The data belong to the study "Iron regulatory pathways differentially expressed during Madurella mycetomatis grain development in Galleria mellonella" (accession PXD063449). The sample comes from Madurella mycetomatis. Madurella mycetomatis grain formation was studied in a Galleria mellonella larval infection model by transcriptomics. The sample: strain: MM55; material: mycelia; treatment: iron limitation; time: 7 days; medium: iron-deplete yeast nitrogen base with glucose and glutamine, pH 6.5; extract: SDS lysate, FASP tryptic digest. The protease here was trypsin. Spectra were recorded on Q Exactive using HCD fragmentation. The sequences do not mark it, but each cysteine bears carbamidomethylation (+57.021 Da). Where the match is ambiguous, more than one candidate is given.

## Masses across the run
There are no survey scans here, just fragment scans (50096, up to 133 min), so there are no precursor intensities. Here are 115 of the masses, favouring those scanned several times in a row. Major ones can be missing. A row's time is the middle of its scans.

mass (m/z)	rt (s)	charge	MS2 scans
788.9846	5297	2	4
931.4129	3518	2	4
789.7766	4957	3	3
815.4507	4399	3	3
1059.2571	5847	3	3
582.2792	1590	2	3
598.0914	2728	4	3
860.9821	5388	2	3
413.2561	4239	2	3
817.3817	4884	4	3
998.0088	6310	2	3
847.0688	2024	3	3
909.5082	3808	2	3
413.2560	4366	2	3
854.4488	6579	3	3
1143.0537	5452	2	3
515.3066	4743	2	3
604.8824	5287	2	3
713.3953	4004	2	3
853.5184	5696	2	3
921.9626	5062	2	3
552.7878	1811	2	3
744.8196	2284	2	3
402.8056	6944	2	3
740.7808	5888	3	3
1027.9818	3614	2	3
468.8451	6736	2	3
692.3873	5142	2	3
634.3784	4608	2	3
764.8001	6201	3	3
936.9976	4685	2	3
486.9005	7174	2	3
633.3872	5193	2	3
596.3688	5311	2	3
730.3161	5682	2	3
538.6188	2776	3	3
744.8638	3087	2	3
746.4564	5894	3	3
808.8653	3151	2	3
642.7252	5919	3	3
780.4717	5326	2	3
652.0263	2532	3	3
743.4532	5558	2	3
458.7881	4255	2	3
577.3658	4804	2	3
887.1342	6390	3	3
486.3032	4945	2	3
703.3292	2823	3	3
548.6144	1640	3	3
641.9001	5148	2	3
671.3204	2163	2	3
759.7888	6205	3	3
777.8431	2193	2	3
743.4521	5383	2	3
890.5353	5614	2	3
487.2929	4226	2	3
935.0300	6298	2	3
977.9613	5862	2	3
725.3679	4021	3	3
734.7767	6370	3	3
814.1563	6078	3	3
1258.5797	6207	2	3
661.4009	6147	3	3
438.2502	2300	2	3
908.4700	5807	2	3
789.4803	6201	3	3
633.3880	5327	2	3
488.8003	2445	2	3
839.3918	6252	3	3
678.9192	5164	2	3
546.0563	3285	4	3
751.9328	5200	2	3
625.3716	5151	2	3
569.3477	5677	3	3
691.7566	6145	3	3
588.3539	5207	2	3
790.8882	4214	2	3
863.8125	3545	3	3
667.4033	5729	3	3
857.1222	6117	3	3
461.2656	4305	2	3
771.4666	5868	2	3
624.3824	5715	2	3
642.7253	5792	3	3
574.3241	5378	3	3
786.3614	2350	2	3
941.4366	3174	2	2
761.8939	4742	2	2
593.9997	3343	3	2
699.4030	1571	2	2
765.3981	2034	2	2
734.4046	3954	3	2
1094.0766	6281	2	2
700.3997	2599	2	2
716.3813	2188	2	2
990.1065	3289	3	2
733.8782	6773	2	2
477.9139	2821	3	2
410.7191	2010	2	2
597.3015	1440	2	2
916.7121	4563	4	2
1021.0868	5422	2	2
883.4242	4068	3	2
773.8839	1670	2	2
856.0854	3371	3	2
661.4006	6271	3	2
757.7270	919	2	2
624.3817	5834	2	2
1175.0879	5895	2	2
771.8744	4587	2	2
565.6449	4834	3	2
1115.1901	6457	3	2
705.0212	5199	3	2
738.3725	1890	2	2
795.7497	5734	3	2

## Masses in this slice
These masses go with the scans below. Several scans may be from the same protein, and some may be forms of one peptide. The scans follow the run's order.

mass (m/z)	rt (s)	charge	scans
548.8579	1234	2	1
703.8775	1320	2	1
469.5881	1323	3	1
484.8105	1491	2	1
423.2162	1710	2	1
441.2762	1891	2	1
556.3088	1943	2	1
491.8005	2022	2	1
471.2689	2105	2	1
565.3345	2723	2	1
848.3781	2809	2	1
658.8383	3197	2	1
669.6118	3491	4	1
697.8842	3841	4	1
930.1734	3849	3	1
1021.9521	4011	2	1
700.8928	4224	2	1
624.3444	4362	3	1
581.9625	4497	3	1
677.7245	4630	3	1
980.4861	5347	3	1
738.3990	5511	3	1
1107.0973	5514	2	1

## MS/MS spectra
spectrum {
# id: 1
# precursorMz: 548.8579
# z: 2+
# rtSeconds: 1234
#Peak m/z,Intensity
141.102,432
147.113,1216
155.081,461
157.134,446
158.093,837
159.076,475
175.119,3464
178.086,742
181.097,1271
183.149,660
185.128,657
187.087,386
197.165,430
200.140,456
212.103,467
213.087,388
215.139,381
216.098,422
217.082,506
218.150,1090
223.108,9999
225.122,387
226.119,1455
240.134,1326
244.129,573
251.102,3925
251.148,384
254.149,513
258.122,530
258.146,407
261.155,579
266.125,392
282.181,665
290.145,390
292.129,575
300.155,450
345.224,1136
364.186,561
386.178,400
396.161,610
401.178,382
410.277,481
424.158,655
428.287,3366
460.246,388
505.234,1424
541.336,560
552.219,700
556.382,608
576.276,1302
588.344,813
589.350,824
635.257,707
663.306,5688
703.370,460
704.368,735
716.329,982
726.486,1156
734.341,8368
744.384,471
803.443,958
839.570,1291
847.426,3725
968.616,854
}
Explained peaks: 147.113 is y1 +K | 218.150 is y2 +A | 428.287 is y4 +PL | 556.382 is y5 +K | 726.486 is y7 +GI | 839.570 is y8 +L | 968.616 is y9 +E | 258.146 is b2 +KE | 541.336 is b5 +LGI | 200.140 is y2-H2O | 410.277 is y4-H2O | 240.134 is b2-H2O
Peptide: KELGIKPLAK (secure, 99%)

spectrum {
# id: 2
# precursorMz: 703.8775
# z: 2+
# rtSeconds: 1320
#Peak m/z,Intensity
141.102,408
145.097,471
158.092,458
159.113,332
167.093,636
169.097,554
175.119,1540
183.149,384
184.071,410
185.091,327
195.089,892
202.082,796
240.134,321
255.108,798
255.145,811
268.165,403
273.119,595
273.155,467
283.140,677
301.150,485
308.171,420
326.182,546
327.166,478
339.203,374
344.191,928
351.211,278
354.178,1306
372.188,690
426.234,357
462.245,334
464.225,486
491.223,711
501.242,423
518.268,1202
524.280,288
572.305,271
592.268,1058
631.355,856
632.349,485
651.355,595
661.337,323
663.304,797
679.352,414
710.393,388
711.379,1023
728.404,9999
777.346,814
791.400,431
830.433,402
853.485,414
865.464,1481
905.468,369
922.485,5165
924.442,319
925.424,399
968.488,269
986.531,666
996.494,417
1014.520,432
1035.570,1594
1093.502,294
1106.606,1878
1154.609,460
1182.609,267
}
Explained peaks: 175.119 is y1 +R | 518.268 is y6 | 631.355 is y7 +L | 728.404 is y8 +P | 865.464 is y9 +H | 922.485 is y10 +G | 1035.570 is y11 +I | 1106.606 is y12 +A | 202.082 is b3 +GGS | 301.150 is b4 +V | 372.188 is b5 +A | 679.352 is b8 +IGH | 158.092 is y1-NH3 | 501.242 is y6-NH3 | 710.393 is y8-H2O | 711.379 is y8-NH3 | 184.071 is b3-H2O | 283.140 is b4-H2O | 354.178 is b5-H2O | 524.280 is b7-H2O | 661.337 is b8-H2O | 572.305 is b14-H2O^2 | 273.155 is a4 | 344.191 is a5 | 651.355 is a8 | 167.093 is internal-GH-CO | 195.089 is internal-GH | 268.165 is internal-PLG | 273.119 is internal-GASG | 308.171 is internal-IGH | 339.203 is internal-PLGA | 426.234 is internal-PLGAS
Peptide: GGSVAIGHPLGASGAR (secure, 99%)

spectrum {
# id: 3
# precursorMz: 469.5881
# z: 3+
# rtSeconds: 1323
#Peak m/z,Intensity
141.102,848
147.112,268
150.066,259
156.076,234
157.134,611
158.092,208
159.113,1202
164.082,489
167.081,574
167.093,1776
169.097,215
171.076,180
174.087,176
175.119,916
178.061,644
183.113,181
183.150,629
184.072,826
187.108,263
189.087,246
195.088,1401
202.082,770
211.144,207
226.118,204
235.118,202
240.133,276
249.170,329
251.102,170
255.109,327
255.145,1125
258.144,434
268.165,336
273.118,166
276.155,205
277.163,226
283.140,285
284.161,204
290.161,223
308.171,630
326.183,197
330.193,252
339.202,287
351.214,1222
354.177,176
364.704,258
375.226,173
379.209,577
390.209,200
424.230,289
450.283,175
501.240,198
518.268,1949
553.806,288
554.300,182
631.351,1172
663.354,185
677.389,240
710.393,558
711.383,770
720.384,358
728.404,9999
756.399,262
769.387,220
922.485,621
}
The same neutral mass as scan 2, in a different charge state and at about the same time. Recurring here: that scan's b3, y1, y6, y7, y8 and y10.
Explained peaks: 175.119 is y1 +R | 390.209 is y4 +SGA | 518.268 is y6 +GA | 631.351 is y7 +L | 728.404 is y8 +P | 364.704 is y8^2 | 922.485 is y10 +GH | 553.806 is y12^2 +AI | 202.082 is b3 +GGS | 158.092 is y1-NH3 | 501.240 is y6-NH3 | 710.393 is y8-H2O | 711.383 is y8-NH3 | 424.230 is y9-H2O^2 | 184.072 is b3-H2O | 283.140 is b4-H2O | 354.177 is b5-H2O | 174.087 is a3 | 159.113 is internal-SV-CO | 167.093 is internal-GH-CO | 169.097 is internal-SV-H2O | 183.150 is internal-PL-CO | 187.108 is internal-SV | 195.088 is internal-GH | 211.144 is internal-PL | 235.118 is internal-HP | 240.133 is internal-SVA-H2O | 258.144 is internal-SVA | 268.165 is internal-PLG | 273.118 is internal-GASG | 308.171 is internal-IGH | 339.202 is internal-PLGA | 379.209 is internal-AIGH
Peptide: GGSVAIGHPLGASGAR (secure, 99%)

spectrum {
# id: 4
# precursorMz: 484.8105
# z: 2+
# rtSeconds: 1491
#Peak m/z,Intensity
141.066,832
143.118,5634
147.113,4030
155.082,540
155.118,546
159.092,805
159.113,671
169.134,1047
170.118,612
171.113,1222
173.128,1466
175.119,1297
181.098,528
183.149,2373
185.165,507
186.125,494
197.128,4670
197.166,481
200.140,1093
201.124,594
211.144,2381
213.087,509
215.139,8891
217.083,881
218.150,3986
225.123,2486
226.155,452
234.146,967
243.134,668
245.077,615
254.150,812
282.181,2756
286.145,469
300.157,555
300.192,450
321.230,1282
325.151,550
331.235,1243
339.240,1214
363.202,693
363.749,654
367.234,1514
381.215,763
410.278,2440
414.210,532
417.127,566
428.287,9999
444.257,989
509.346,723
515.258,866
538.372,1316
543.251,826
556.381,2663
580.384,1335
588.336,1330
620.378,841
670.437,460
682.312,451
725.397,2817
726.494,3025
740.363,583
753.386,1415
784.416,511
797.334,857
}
Compared with scan 1, this peptide measures about 128.09 Da lighter. Recurring here: scan 1's y1, y2, y4, y5 and y7.
Explained peaks: 147.113 is y1 +K | 218.150 is y2 +A | 331.235 is y3 +L | 428.287 is y4 +P | 556.381 is y5 +K | 726.494 is y7 +GI | 363.749 is y7^2 | 243.134 is b2 +EL | 300.157 is b3 +G | 200.140 is y2-H2O | 201.124 is y2-NH3 | 410.278 is y4-H2O | 225.123 is b2-H2O | 620.378 is b6-H2O | 367.234 is b7-H2O^2 | 215.139 is a2 | 143.118 is internal-LG-CO | 171.113 is internal-LG | 183.149 is internal-PL-CO | 211.144 is internal-PL | 226.155 is internal-KP | 282.181 is internal-PLA | 339.240 is internal-IKP
Peptide: ELGIKPLAK (secure, 99%)

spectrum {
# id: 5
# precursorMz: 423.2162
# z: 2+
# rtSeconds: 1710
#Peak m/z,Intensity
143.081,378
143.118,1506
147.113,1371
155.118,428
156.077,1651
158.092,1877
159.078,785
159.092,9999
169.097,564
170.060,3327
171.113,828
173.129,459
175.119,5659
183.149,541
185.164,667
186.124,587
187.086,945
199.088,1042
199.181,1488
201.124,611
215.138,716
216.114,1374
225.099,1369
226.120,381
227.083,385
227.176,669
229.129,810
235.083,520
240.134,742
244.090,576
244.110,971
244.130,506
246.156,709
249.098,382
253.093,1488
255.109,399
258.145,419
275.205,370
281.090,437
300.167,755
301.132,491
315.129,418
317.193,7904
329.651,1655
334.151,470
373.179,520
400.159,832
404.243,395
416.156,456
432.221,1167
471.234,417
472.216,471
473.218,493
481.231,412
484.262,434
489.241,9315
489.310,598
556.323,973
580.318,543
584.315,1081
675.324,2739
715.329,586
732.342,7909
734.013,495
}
Explained peaks: 175.119 is y1 +R | 246.156 is y2 +A | 317.193 is y3 +A | 432.221 is y4 +D | 489.241 is y5 +G | 675.324 is y6 +W | 732.342 is y7 +G | 171.113 is b2 +LG | 158.092 is y1-NH3 | 229.129 is y2-NH3 | 300.167 is y3-NH3 | 471.234 is y5-H2O | 472.216 is y5-NH3 | 329.651 is y6-NH3^2 | 143.118 is a2 | 143.081 is internal-AA | 216.114 is internal-GW-CO | 244.110 is internal-GW | 301.132 is internal-GWG | 315.129 is internal-GDAA | 416.156 is internal-GWGD | 159.092 is Imm-W
Peptide: LGWGDAAR (secure, 99%)

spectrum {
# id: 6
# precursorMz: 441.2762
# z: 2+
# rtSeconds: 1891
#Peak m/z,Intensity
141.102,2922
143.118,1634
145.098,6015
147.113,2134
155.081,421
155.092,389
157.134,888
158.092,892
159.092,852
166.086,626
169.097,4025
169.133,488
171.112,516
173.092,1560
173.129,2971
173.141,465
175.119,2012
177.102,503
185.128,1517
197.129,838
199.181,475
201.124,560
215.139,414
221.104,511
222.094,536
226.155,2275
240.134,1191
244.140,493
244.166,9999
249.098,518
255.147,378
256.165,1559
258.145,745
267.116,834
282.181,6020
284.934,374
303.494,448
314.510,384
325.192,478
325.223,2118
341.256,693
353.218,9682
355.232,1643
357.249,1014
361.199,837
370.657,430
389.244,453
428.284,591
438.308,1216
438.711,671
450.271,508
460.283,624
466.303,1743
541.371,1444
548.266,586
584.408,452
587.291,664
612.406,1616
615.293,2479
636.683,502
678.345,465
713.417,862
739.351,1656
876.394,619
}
Explained peaks: 147.113 is y1 +K | 244.166 is y2 +P | 357.249 is y3 +I | 428.284 is y4 +A | 541.371 is y5 +L | 612.406 is y6 +A | 355.232 is y7^2 +P | 173.092 is b2 +TA | 226.155 is y2-H2O | 155.081 is b2-H2O | 145.098 is a2 | 240.134 is internal-APA | 256.165 is internal-ALA | 282.181 is internal-PAL | 353.218 is internal-APAL | 466.303 is internal-PALAI
Peptide: TAPALAIPK (secure, 99%)

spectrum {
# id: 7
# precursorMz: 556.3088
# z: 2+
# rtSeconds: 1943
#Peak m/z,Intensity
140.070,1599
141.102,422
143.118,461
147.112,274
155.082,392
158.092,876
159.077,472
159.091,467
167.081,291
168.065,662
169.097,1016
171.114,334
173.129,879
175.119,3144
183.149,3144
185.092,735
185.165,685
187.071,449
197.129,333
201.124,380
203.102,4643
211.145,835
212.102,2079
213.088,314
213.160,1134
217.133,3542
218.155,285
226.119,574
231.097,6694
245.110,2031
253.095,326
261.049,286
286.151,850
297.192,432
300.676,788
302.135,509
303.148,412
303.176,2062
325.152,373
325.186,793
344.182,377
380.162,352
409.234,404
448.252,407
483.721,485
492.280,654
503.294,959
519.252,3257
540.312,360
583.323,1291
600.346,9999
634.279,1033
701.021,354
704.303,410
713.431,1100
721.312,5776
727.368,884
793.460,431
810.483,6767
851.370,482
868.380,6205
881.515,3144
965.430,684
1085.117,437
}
Explained peaks: 175.119 is y1 +R | 503.294 is y4 +NIT | 600.346 is y5 +P | 300.676 is y5^2 | 713.431 is y6 +L | 810.483 is y7 +P | 881.515 is y8 +A | 231.097 is b2 +TE | 302.135 is b3 +A | 158.092 is y1-NH3 | 583.323 is y5-NH3 | 793.460 is y7-NH3 | 213.088 is b2-H2O | 203.102 is a2 | 141.102 is internal-AP-CO | 169.097 is internal-AP | 183.149 is internal-PL-CO | 211.145 is internal-PL | 212.102 is internal-PN | 325.186 is internal-LPN
Peptide: TEAPLPNITR (secure, 99%)

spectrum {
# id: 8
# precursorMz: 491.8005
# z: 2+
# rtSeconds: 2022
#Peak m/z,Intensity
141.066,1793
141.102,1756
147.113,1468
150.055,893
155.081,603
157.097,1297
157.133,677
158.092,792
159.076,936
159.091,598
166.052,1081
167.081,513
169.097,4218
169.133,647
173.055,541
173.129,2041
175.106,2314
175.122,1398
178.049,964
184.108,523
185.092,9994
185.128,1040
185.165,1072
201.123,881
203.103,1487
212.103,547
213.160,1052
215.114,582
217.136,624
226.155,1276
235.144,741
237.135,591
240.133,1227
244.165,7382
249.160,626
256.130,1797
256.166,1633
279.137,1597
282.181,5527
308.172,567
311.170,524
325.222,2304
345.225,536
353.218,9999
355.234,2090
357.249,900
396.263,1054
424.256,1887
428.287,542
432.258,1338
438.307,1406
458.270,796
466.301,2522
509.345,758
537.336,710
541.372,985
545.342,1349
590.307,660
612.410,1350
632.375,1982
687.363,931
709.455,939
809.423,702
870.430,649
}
Compared with scan 6, the neutral mass is about 101.05 Da heavier. The peaks in common include that scan's y1, y2, y3, y4, y5, y6 and y7^2.
Explained peaks: 147.113 is y1 +K | 244.165 is y2 +P | 357.249 is y3 +I | 428.287 is y4 +A | 541.372 is y5 +L | 612.410 is y6 +A | 709.455 is y7 +P | 355.234 is y7^2 | 203.103 is b2 +TT | 226.155 is y2-H2O | 185.092 is b2-H2O | 256.130 is b3-H2O | 175.106 is a2 | 240.133 is internal-APA | 256.166 is internal-ALA | 282.181 is internal-PAL | 353.218 is internal-APAL | 466.301 is internal-PALAI
Peptide: TTAPALAIPK (secure, 99%)

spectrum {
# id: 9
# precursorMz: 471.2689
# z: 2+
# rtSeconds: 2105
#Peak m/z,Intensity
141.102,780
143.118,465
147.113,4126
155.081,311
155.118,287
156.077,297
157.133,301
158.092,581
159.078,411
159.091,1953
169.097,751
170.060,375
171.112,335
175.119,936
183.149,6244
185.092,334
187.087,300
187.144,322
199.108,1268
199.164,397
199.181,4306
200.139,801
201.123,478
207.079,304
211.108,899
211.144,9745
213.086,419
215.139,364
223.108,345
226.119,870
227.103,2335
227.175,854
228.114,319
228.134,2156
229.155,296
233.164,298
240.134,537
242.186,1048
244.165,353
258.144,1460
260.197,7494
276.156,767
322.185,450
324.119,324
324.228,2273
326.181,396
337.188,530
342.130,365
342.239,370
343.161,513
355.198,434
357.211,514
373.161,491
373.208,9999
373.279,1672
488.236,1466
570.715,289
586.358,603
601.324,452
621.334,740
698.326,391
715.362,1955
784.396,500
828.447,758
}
Explained peaks: 147.113 is y1 +K | 276.156 is y2 +E | 373.208 is y3 +P | 488.236 is y4 +D | 601.324 is y5 +L | 715.362 is y6 +N | 828.447 is y7 +L | 227.175 is b2 +LL | 258.144 is y2-H2O | 355.198 is y3-H2O | 199.181 is a2 | 324.119 is internal-DPE-H2O | 342.130 is internal-DPE | 343.161 is internal-NLD
Peptide: LLNLDPEK (secure, 99%)

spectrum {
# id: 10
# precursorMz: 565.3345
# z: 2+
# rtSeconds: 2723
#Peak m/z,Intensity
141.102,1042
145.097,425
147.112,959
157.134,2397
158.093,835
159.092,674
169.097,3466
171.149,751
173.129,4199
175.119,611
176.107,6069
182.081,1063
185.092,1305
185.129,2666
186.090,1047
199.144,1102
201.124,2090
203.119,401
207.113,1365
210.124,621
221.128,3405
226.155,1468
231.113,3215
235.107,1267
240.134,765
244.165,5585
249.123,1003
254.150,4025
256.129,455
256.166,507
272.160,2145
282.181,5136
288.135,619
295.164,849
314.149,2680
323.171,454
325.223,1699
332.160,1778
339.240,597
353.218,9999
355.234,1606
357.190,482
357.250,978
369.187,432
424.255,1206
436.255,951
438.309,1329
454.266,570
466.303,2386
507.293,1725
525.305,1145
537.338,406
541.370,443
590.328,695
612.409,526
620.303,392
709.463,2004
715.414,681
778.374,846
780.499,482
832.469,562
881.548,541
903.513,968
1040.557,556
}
Against scan 8, the neutral mass is about 147.07 Da heavier. The peaks in common include that scan's y1, y2, y3, y5, y6, y7 and y7^2.
Explained peaks: 147.112 is y1 +K | 244.165 is y2 +P | 357.250 is y3 +I | 541.370 is y5 +LA | 612.409 is y6 +A | 709.463 is y7 +P | 355.234 is y7^2 | 780.499 is y8 +A | 881.548 is y9 +T | 249.123 is b2 +FT | 226.155 is y2-H2O | 339.240 is y3-H2O | 231.113 is b2-H2O | 332.160 is b3-H2O | 221.128 is a2 | 240.134 is internal-APA | 256.166 is internal-ALA | 282.181 is internal-PAL | 353.218 is internal-APAL | 466.303 is internal-PALAI
Peptide: FTTAPALAIPK (secure, 99%)

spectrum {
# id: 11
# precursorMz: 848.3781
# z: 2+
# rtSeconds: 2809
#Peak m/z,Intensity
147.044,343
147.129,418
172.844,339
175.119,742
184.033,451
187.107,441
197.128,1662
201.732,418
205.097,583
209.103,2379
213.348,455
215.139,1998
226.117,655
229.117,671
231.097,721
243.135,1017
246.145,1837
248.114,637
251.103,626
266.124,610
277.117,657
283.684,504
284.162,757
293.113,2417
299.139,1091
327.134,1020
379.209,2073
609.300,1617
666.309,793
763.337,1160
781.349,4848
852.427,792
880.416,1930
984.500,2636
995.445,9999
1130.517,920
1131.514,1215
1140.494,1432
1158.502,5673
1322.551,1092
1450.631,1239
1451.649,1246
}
Explained peaks: 246.145 is y2 +IN | 209.103 is b2 +HA | 266.124 is b3 +G | 379.209 is b4 +L | 609.300 is b6 +TE | 781.349 is b8 +GD | 880.416 is b9 +V | 995.445 is b10 +D | 1158.502 is b11 +Y | 1450.631 is b13 +YE | 229.117 is y2-NH3 | 248.114 is b3-H2O | 763.337 is b8-H2O | 1140.494 is b11-H2O | 1130.517 is a11 | 197.128 is internal-LT-H2O | 215.139 is internal-LT | 231.097 is internal-TE | 243.135 is internal-EI | 293.113 is internal-YE | 299.139 is internal-YY-CO | 327.134 is internal-YY | 1131.514 is a11 isotope
Peptide: HAGLTEGDVDYYEIN (secure, 99%)

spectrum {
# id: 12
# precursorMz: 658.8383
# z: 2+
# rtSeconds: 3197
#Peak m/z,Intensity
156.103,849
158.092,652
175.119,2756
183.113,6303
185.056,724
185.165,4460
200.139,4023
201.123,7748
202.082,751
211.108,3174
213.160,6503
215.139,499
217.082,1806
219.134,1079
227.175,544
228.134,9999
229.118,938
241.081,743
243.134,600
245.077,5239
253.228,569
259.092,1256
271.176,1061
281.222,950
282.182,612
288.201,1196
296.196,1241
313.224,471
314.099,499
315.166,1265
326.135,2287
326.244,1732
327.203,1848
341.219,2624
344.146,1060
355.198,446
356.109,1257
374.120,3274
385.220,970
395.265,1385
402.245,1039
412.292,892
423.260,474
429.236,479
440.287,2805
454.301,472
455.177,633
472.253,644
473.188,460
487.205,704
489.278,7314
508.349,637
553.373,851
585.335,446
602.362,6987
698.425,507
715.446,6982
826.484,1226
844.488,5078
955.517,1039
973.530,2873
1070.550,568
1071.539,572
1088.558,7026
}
Explained peaks: 844.488 is y7 | 245.077 is b2 +DE | 374.120 is b3 +E | 473.188 is b4 +V | 826.484 is y7-H2O | 356.109 is b3-H2O | 455.177 is b4-H2O | 217.082 is a2
Peptide: DEEVKNLNIDK (uncertain, 45%)

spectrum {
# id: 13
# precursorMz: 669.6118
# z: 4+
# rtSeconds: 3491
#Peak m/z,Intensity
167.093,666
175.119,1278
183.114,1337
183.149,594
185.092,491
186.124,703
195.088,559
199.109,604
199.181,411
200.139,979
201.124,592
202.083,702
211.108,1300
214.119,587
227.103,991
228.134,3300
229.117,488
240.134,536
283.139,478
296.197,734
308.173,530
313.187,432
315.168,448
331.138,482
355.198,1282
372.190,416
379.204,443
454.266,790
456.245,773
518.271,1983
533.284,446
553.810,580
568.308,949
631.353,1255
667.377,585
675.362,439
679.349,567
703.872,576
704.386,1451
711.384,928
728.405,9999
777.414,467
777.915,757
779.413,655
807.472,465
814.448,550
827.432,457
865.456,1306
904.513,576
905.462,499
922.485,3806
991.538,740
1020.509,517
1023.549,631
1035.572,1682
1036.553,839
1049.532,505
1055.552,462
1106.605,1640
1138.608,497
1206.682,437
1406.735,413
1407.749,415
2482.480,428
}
Relative to scan 3, the neutral mass is about 1268.68 Da heavier. The peaks in common include scan 3's y1, y6, y7, y8, y10 and y12^2.
Explained peaks: 175.119 is y1 +R | 518.271 is y6 | 631.353 is y7 +L | 728.405 is y8 +P | 865.456 is y9 +H | 922.485 is y10 +G | 1035.572 is y11 +I | 1106.605 is y12 +A | 553.810 is y12^2 | 675.362 is y15^2 +GSV | 1406.735 is y16 +G | 703.872 is y16^2 | 777.414 is y17^2 +F | 228.134 is b2 +LN | 456.245 is b4 +LD | 1023.549 is b9 | 711.384 is y8-NH3 | 905.462 is y10-NH3 | 211.108 is b2-NH3 | 200.139 is a2 | 167.093 is internal-GH-CO | 186.124 is internal-VN-CO | 195.088 is internal-GH | 199.109 is internal-PE-CO | 201.124 is internal-LD-CO | 202.083 is internal-GGS | 214.119 is internal-VN | 227.103 is internal-PE | 229.117 is internal-LD | 308.173 is internal-IGH | 313.187 is internal-VNV | 315.168 is internal-GSVA | 355.198 is internal-PEK | 454.266 is internal-PEKV | 568.308 is internal-PEKVN | 667.377 is internal-PEKVNV | 777.915 is y17^2 isotope | 1407.749 is y16 isotope
Peptide: LNLDPEKVNVFGGSVAIGHPLGASGAR (secure, 99%)

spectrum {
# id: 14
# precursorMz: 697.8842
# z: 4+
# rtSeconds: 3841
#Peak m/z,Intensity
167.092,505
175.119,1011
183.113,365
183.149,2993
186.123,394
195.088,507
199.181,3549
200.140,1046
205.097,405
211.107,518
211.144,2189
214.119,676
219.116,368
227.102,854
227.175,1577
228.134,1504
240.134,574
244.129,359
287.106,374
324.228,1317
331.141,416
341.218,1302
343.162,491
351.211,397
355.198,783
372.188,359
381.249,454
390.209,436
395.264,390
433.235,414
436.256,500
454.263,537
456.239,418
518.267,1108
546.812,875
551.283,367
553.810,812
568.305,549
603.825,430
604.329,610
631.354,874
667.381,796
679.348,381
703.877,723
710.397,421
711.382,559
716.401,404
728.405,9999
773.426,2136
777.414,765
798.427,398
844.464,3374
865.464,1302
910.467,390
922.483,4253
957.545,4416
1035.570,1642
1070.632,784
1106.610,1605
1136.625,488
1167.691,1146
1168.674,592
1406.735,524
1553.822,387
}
Against scan 13, this peptide measures about 113.09 Da heavier. Recurring here: scan 13's y8, y9, y10, y11, y12, y12^2, y16^2 and y17^2. Moved by the same mass: scan 13's b2 to 341.218 (b3 here), b9 to 1136.625 (b10 here).
Explained peaks: 175.119 is y1 +R | 390.209 is y4 +SGA | 518.267 is y6 +GA | 631.354 is y7 +L | 728.405 is y8 +P | 865.464 is y9 +H | 433.235 is y9^2 | 922.483 is y10 +G | 1035.570 is y11 +I | 1106.610 is y12 +A | 553.810 is y12^2 | 703.877 is y16^2 | 1553.822 is y17 +F | 777.414 is y17^2 | 227.175 is b2 +LL | 341.218 is b3 +N | 1136.625 is b10 | 710.397 is y8-H2O | 711.382 is y8-NH3 | 199.181 is a2 | 167.092 is internal-GH-CO | 183.149 is internal-PL-CO | 186.123 is internal-VN-CO | 195.088 is internal-GH | 200.140 is internal-LN-CO | 205.097 is internal-FG | 211.144 is internal-PL | 214.119 is internal-VN | 227.102 is internal-PE | 228.134 is internal-LN | 244.129 is internal-GSV | 343.162 is internal-NLD | 355.198 is internal-PEK | 454.263 is internal-PEKV | 568.305 is internal-PEKVN | 667.381 is internal-PEKVNV
Peptide: LLNLDPEKVNVFGGSVAIGHPLGASGAR (secure, 99%)
Probably co-isolated: LLPILAGSQNLVR/2 at m/z 697.43, with 324.228 is b3 | 716.401 is y6 | 773.426 is y7 | 844.464 is y8 | 957.545 is y9 | 1070.632 is y10 | 1167.691 is y11

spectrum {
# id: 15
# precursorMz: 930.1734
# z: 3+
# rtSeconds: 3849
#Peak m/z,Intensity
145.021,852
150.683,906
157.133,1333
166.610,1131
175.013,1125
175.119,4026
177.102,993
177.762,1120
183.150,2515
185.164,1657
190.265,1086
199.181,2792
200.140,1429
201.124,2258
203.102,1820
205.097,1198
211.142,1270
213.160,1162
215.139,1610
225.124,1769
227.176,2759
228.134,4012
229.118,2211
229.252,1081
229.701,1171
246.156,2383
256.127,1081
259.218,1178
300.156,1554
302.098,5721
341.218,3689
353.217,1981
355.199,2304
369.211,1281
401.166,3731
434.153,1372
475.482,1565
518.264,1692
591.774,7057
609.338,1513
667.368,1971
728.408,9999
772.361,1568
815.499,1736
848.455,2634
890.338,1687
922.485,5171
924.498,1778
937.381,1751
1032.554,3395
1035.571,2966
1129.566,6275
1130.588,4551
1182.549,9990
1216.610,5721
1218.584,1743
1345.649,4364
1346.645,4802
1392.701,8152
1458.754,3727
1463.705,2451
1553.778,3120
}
The same neutral mass as scan 14, in a different charge state and at about the same time. Shared peaks include that scan's b2, b3, y1, y6, y8, y10 and y11.
Explained peaks: 175.119 is y1 +R | 246.156 is y2 +A | 518.264 is y6 | 728.408 is y8 +PL | 922.485 is y10 +GH | 1035.571 is y11 +I | 227.176 is b2 +LL | 341.218 is b3 +N | 199.181 is a2 | 924.498 is parent-NH3^3 | 355.199 is internal-PEK
Peptide: LLNLDPEKVNVFGGSVAIGHPLGASGAR (probable, 90%)

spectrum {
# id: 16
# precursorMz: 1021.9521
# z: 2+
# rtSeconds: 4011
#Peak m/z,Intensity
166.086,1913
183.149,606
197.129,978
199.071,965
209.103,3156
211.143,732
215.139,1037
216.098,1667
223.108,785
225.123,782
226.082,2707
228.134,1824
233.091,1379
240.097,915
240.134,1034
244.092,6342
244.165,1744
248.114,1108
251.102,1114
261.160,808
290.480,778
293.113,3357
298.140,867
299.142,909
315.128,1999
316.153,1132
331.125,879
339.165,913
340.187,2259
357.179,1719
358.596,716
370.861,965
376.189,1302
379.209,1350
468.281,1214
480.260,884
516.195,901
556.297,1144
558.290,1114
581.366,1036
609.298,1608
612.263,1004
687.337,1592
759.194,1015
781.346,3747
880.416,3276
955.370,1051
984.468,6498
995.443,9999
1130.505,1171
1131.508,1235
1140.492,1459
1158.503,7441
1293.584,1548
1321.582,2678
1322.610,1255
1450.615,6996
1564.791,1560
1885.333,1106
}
Relative to scan 11, this peptide measures about 347.15 Da heavier. Shared peaks include scan 11's b2, b4, b6, b8, b9, b10, b11 and b13.
Explained peaks: 166.086 is y1 +F | 209.103 is b2 +HA | 379.209 is b4 +GL | 480.260 is b5 +T | 609.298 is b6 +E | 781.346 is b8 +GD | 880.416 is b9 +V | 995.443 is b10 +D | 1158.503 is b11 +Y | 1321.582 is b12 +Y | 1450.615 is b13 +E | 248.114 is b3-H2O | 1140.492 is b11-H2O | 1130.505 is a11 | 197.129 is internal-LT-H2O | 215.139 is internal-LT | 216.098 is internal-NE-CO | 226.082 is internal-NE-H2O | 228.134 is internal-IN | 244.092 is internal-NE | 293.113 is internal-YE | 315.128 is internal-NEA | 339.165 is internal-EIN-H2O | 357.179 is internal-EIN | 1131.508 is a11 isotope
Peptide: HAGLTEGDVDYYEINEAF (secure, 99%)

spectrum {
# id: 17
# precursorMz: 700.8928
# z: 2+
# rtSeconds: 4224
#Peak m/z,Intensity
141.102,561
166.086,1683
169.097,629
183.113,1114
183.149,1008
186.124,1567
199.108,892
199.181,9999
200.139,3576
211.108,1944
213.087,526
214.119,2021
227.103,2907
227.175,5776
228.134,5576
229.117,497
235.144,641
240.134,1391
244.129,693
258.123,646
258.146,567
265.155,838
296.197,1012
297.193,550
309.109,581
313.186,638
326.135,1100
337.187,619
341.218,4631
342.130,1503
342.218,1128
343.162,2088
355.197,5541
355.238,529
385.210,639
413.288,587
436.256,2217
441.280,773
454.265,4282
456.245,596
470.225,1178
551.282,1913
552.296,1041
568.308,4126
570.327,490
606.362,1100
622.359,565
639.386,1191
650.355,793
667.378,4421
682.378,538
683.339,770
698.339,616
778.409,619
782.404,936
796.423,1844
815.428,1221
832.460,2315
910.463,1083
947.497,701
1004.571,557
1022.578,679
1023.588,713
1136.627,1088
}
Compared with scan 9, the neutral mass is about 459.25 Da heavier. Recurring here: that scan's b2. Moved by the same mass: that scan's y1 to 606.362 (y5 here), y3 to 832.460 (y7 here).
Explained peaks: 166.086 is y1 +F | 265.155 is y2 +V | 606.362 is y5 +KVN | 832.460 is y7 +PE | 227.175 is b2 +LL | 341.218 is b3 +N | 1022.578 is b9 | 1136.627 is b10 +N | 815.428 is y7-NH3 | 552.296 is b5-NH3 | 1004.571 is b9-H2O | 199.181 is a2 | 313.186 is internal-VNV | 337.187 is internal-PEK-H2O | 342.130 is internal-DPE | 343.162 is internal-NLD | 355.197 is internal-PEK | 441.280 is internal-KVNV | 454.265 is internal-PEKV | 456.245 is internal-LNLD | 470.225 is internal-DPEK | 568.308 is internal-PEKVN | 667.378 is internal-PEKVNV | 1023.588 is b9 isotope
Peptide: LLNLDPEKVNVF (secure, 99%)

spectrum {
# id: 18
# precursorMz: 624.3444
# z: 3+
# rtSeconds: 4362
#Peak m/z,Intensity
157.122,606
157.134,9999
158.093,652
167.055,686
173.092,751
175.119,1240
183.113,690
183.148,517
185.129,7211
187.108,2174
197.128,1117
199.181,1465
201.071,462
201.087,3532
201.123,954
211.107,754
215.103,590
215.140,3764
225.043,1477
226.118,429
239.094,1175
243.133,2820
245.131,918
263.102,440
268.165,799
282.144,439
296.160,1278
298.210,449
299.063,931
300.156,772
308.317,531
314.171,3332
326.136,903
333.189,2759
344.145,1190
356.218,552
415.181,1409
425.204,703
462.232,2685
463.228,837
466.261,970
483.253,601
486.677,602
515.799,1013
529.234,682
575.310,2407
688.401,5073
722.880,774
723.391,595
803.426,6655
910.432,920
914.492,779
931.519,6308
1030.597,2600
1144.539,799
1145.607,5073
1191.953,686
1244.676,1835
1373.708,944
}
Explained peaks: 175.119 is y1 +R | 333.189 is y3 +TG | 462.232 is y4 +E | 575.310 is y5 +L | 688.401 is y6 +L | 803.426 is y7 +D | 931.519 is y8 +K | 466.261 is y8^2 | 1030.597 is y9 +V | 515.799 is y9^2 | 1145.607 is y10 +D | 1244.676 is y11 +V | 1373.708 is y12 +E | 722.880 is y13^2 +A | 185.129 is b2 +AL | 314.171 is b3 +E | 158.093 is y1-NH3 | 914.492 is y8-NH3 | 296.160 is b3-H2O | 157.134 is a2 | 173.092 is internal-AE-CO | 187.108 is internal-VD-CO | 201.087 is internal-AE | 215.103 is internal-VD | 215.140 is internal-LE-CO | 243.133 is internal-LE | 282.144 is internal-AEV-H2O | 300.156 is internal-AEV | 326.136 is internal-EVD-H2O | 344.145 is internal-EVD | 356.218 is internal-LEL | 415.181 is internal-AEVD
Peptide: ALELAEVDVKDLLETGR (secure, 99%)

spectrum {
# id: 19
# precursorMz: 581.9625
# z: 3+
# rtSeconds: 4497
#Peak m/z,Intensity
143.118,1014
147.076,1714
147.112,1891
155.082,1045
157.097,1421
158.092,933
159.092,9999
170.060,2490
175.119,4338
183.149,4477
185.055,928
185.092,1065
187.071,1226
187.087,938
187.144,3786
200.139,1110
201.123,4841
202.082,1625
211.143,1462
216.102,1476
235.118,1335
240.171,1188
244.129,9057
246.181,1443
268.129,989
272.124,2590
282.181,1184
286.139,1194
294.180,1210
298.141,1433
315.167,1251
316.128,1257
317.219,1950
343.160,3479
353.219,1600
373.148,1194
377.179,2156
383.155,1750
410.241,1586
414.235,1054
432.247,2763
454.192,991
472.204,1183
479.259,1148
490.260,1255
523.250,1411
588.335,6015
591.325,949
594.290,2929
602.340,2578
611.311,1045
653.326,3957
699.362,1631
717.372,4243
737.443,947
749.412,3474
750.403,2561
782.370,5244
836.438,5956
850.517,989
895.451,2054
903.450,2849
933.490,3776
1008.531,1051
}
Explained peaks: nothing assigned
Peptide: unidentified

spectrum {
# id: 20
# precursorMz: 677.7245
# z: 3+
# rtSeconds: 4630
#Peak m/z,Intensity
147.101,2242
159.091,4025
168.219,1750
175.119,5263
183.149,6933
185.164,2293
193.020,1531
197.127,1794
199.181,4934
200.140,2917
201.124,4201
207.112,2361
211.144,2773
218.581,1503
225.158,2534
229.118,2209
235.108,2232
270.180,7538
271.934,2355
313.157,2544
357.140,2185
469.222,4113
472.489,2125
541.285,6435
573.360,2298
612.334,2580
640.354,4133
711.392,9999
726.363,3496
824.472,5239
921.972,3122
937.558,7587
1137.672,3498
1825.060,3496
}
Explained peaks: 175.119 is y1 +R | 541.285 is y5 | 640.354 is y6 +V | 711.392 is y7 +A | 824.472 is y8 +I | 937.558 is y9 +L | 1137.672 is y11 +SI | 270.180 is b3 +LGV
Peptide: LGVVPIGEESILIAVSAAHR (probable, 90%)

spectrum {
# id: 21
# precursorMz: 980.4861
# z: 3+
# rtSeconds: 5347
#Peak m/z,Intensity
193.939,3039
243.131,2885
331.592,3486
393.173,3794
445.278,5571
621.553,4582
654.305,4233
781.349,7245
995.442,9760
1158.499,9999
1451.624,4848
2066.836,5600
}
Explained peaks: 445.278 is y4 | 781.349 is b8 | 995.442 is b10 +VD | 1158.499 is b11 +Y
Peptide: HAGLTEGDVDYYEINEAFSVVALANIK as its M+1 isotope (uncertain, 55%)

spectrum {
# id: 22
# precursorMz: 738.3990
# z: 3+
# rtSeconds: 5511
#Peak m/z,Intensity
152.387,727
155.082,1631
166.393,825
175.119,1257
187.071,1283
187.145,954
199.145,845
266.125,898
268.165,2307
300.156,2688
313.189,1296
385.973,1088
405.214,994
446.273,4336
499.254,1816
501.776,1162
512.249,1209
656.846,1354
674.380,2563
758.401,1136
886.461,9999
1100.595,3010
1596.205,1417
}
Explained peaks: 175.119 is y1 +R | 446.273 is y4 +ATV | 674.380 is y6 +LD | 886.461 is y8 +PD | 1100.595 is y10 +TL | 187.071 is b2 +DA | 300.156 is b3 +I | 499.254 is b5 +AQ | 155.082 is internal-PG | 268.165 is internal-IPG | 313.189 is internal-IAQ | 405.214 is internal-GIAY
Peptide: DAIAQIPGIAYTLPDLDATVR (probable, 90%)

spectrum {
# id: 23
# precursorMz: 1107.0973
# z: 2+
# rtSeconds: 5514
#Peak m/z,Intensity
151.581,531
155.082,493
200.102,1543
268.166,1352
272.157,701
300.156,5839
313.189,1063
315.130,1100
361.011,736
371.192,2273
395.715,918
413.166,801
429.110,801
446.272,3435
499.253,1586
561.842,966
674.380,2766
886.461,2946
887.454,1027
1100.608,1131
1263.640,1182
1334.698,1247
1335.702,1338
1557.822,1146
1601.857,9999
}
The same neutral mass as scan 22, in a different charge state and at about the same time. Shared peaks include that scan's b3, b5, y4, y6, y8 and y10.
Explained peaks: 446.272 is y4 | 674.380 is y6 +LD | 886.461 is y8 +PD | 1100.608 is y10 +TL | 1263.640 is y11 +Y | 1334.698 is y12 +A | 1601.857 is y15 +PGI | 300.156 is b3 +DAI | 371.192 is b4 +A | 499.253 is b5 +Q | 272.157 is a3 | 155.082 is internal-PG | 200.102 is internal-AQ | 268.166 is internal-IPG | 313.189 is internal-IAQ | 1335.702 is y12 isotope
Peptide: DAIAQIPGIAYTLPDLDATVR (secure, 99%)

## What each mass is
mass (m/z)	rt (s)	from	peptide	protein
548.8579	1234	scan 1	KELGIKPLAK	acetyl-CoA C-acetyltransferase (A0A175VQU5)
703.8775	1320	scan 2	GGSVAIGHPLGASGAR	acetyl-CoA C-acetyltransferase (A0A175VQU5)
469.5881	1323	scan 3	GGSVAIGHPLGASGAR	acetyl-CoA C-acetyltransferase (A0A175VQU5)
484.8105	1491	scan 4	ELGIKPLAK	acetyl-CoA C-acetyltransferase (A0A175VQU5)
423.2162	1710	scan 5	LGWGDAAR	acetyl-CoA C-acetyltransferase (A0A175VQU5)
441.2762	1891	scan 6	TAPALAIPK	acetyl-CoA C-acetyltransferase (A0A175VQU5)
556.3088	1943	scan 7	TEAPLPNITR	Large ribosomal subunit protein uL4m (A0A175WF78)
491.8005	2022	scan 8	TTAPALAIPK	acetyl-CoA C-acetyltransferase (A0A175VQU5)
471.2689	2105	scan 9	LLNLDPEK	acetyl-CoA C-acetyltransferase (A0A175VQU5)
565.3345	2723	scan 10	FTTAPALAIPK	acetyl-CoA C-acetyltransferase (A0A175VQU5)
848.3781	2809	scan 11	HAGLTEGDVDYYEIN	acetyl-CoA C-acetyltransferase (A0A175VQU5)
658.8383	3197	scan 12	DEEVKNLNIDK (only a guess)	acetyl-CoA C-acetyltransferase (A0A175VQU5), if the peptide is right
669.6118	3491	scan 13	LNLDPEKVNVFGGSVAIGHPLGASGAR	acetyl-CoA C-acetyltransferase (A0A175VQU5)
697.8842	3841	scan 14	LLNLDPEKVNVFGGSVAIGHPLGASGAR	acetyl-CoA C-acetyltransferase (A0A175VQU5)
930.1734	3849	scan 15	LLNLDPEKVNVFGGSVAIGHPLGASGAR	acetyl-CoA C-acetyltransferase (A0A175VQU5)
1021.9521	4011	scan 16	HAGLTEGDVDYYEINEAF	acetyl-CoA C-acetyltransferase (A0A175VQU5)
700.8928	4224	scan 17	LLNLDPEKVNVF	acetyl-CoA C-acetyltransferase (A0A175VQU5)
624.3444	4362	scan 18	ALELAEVDVKDLLETGR	Large ribosomal subunit protein uL4m (A0A175WF78)
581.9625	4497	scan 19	unknown	-
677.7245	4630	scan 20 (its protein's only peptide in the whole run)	LGVVPIGEESILIAVSAAHR	cnxH (rests on one peptide)
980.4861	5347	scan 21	HAGLTEGDVDYYEINEAFSVVALANIK as its M+1 isotope (uncertain)	acetyl-CoA C-acetyltransferase (A0A175VQU5), if the peptide is right
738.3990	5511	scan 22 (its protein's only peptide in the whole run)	DAIAQIPGIAYTLPDLDATVR	Putative flavin carrier protein 3 (A0A175W072) (rests on one peptide)
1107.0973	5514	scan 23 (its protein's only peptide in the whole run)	DAIAQIPGIAYTLPDLDATVR	Putative flavin carrier protein 3 (A0A175W072) (rests on one peptide)

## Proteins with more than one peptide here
- Scans 1, 2, 3, 4, 5, 6, 8, 9, 10, 11, 13, 14, 15, 16 and 17: 13 peptides of acetyl-CoA C-acetyltransferase (MMYC01_206671, A0A175VQU5). These scans cover residues 271-280, 282-289, 294-304, 308-325 and 335-362 of its 399 residues. Scans 12 and 21 may belong here too.
- Scans 7 and 18: 2 peptides of Large ribosomal subunit protein uL4m (MMYC01_200679, A0A175WF78). These scans cover residues 41-50 and 261-277 of its 317 residues.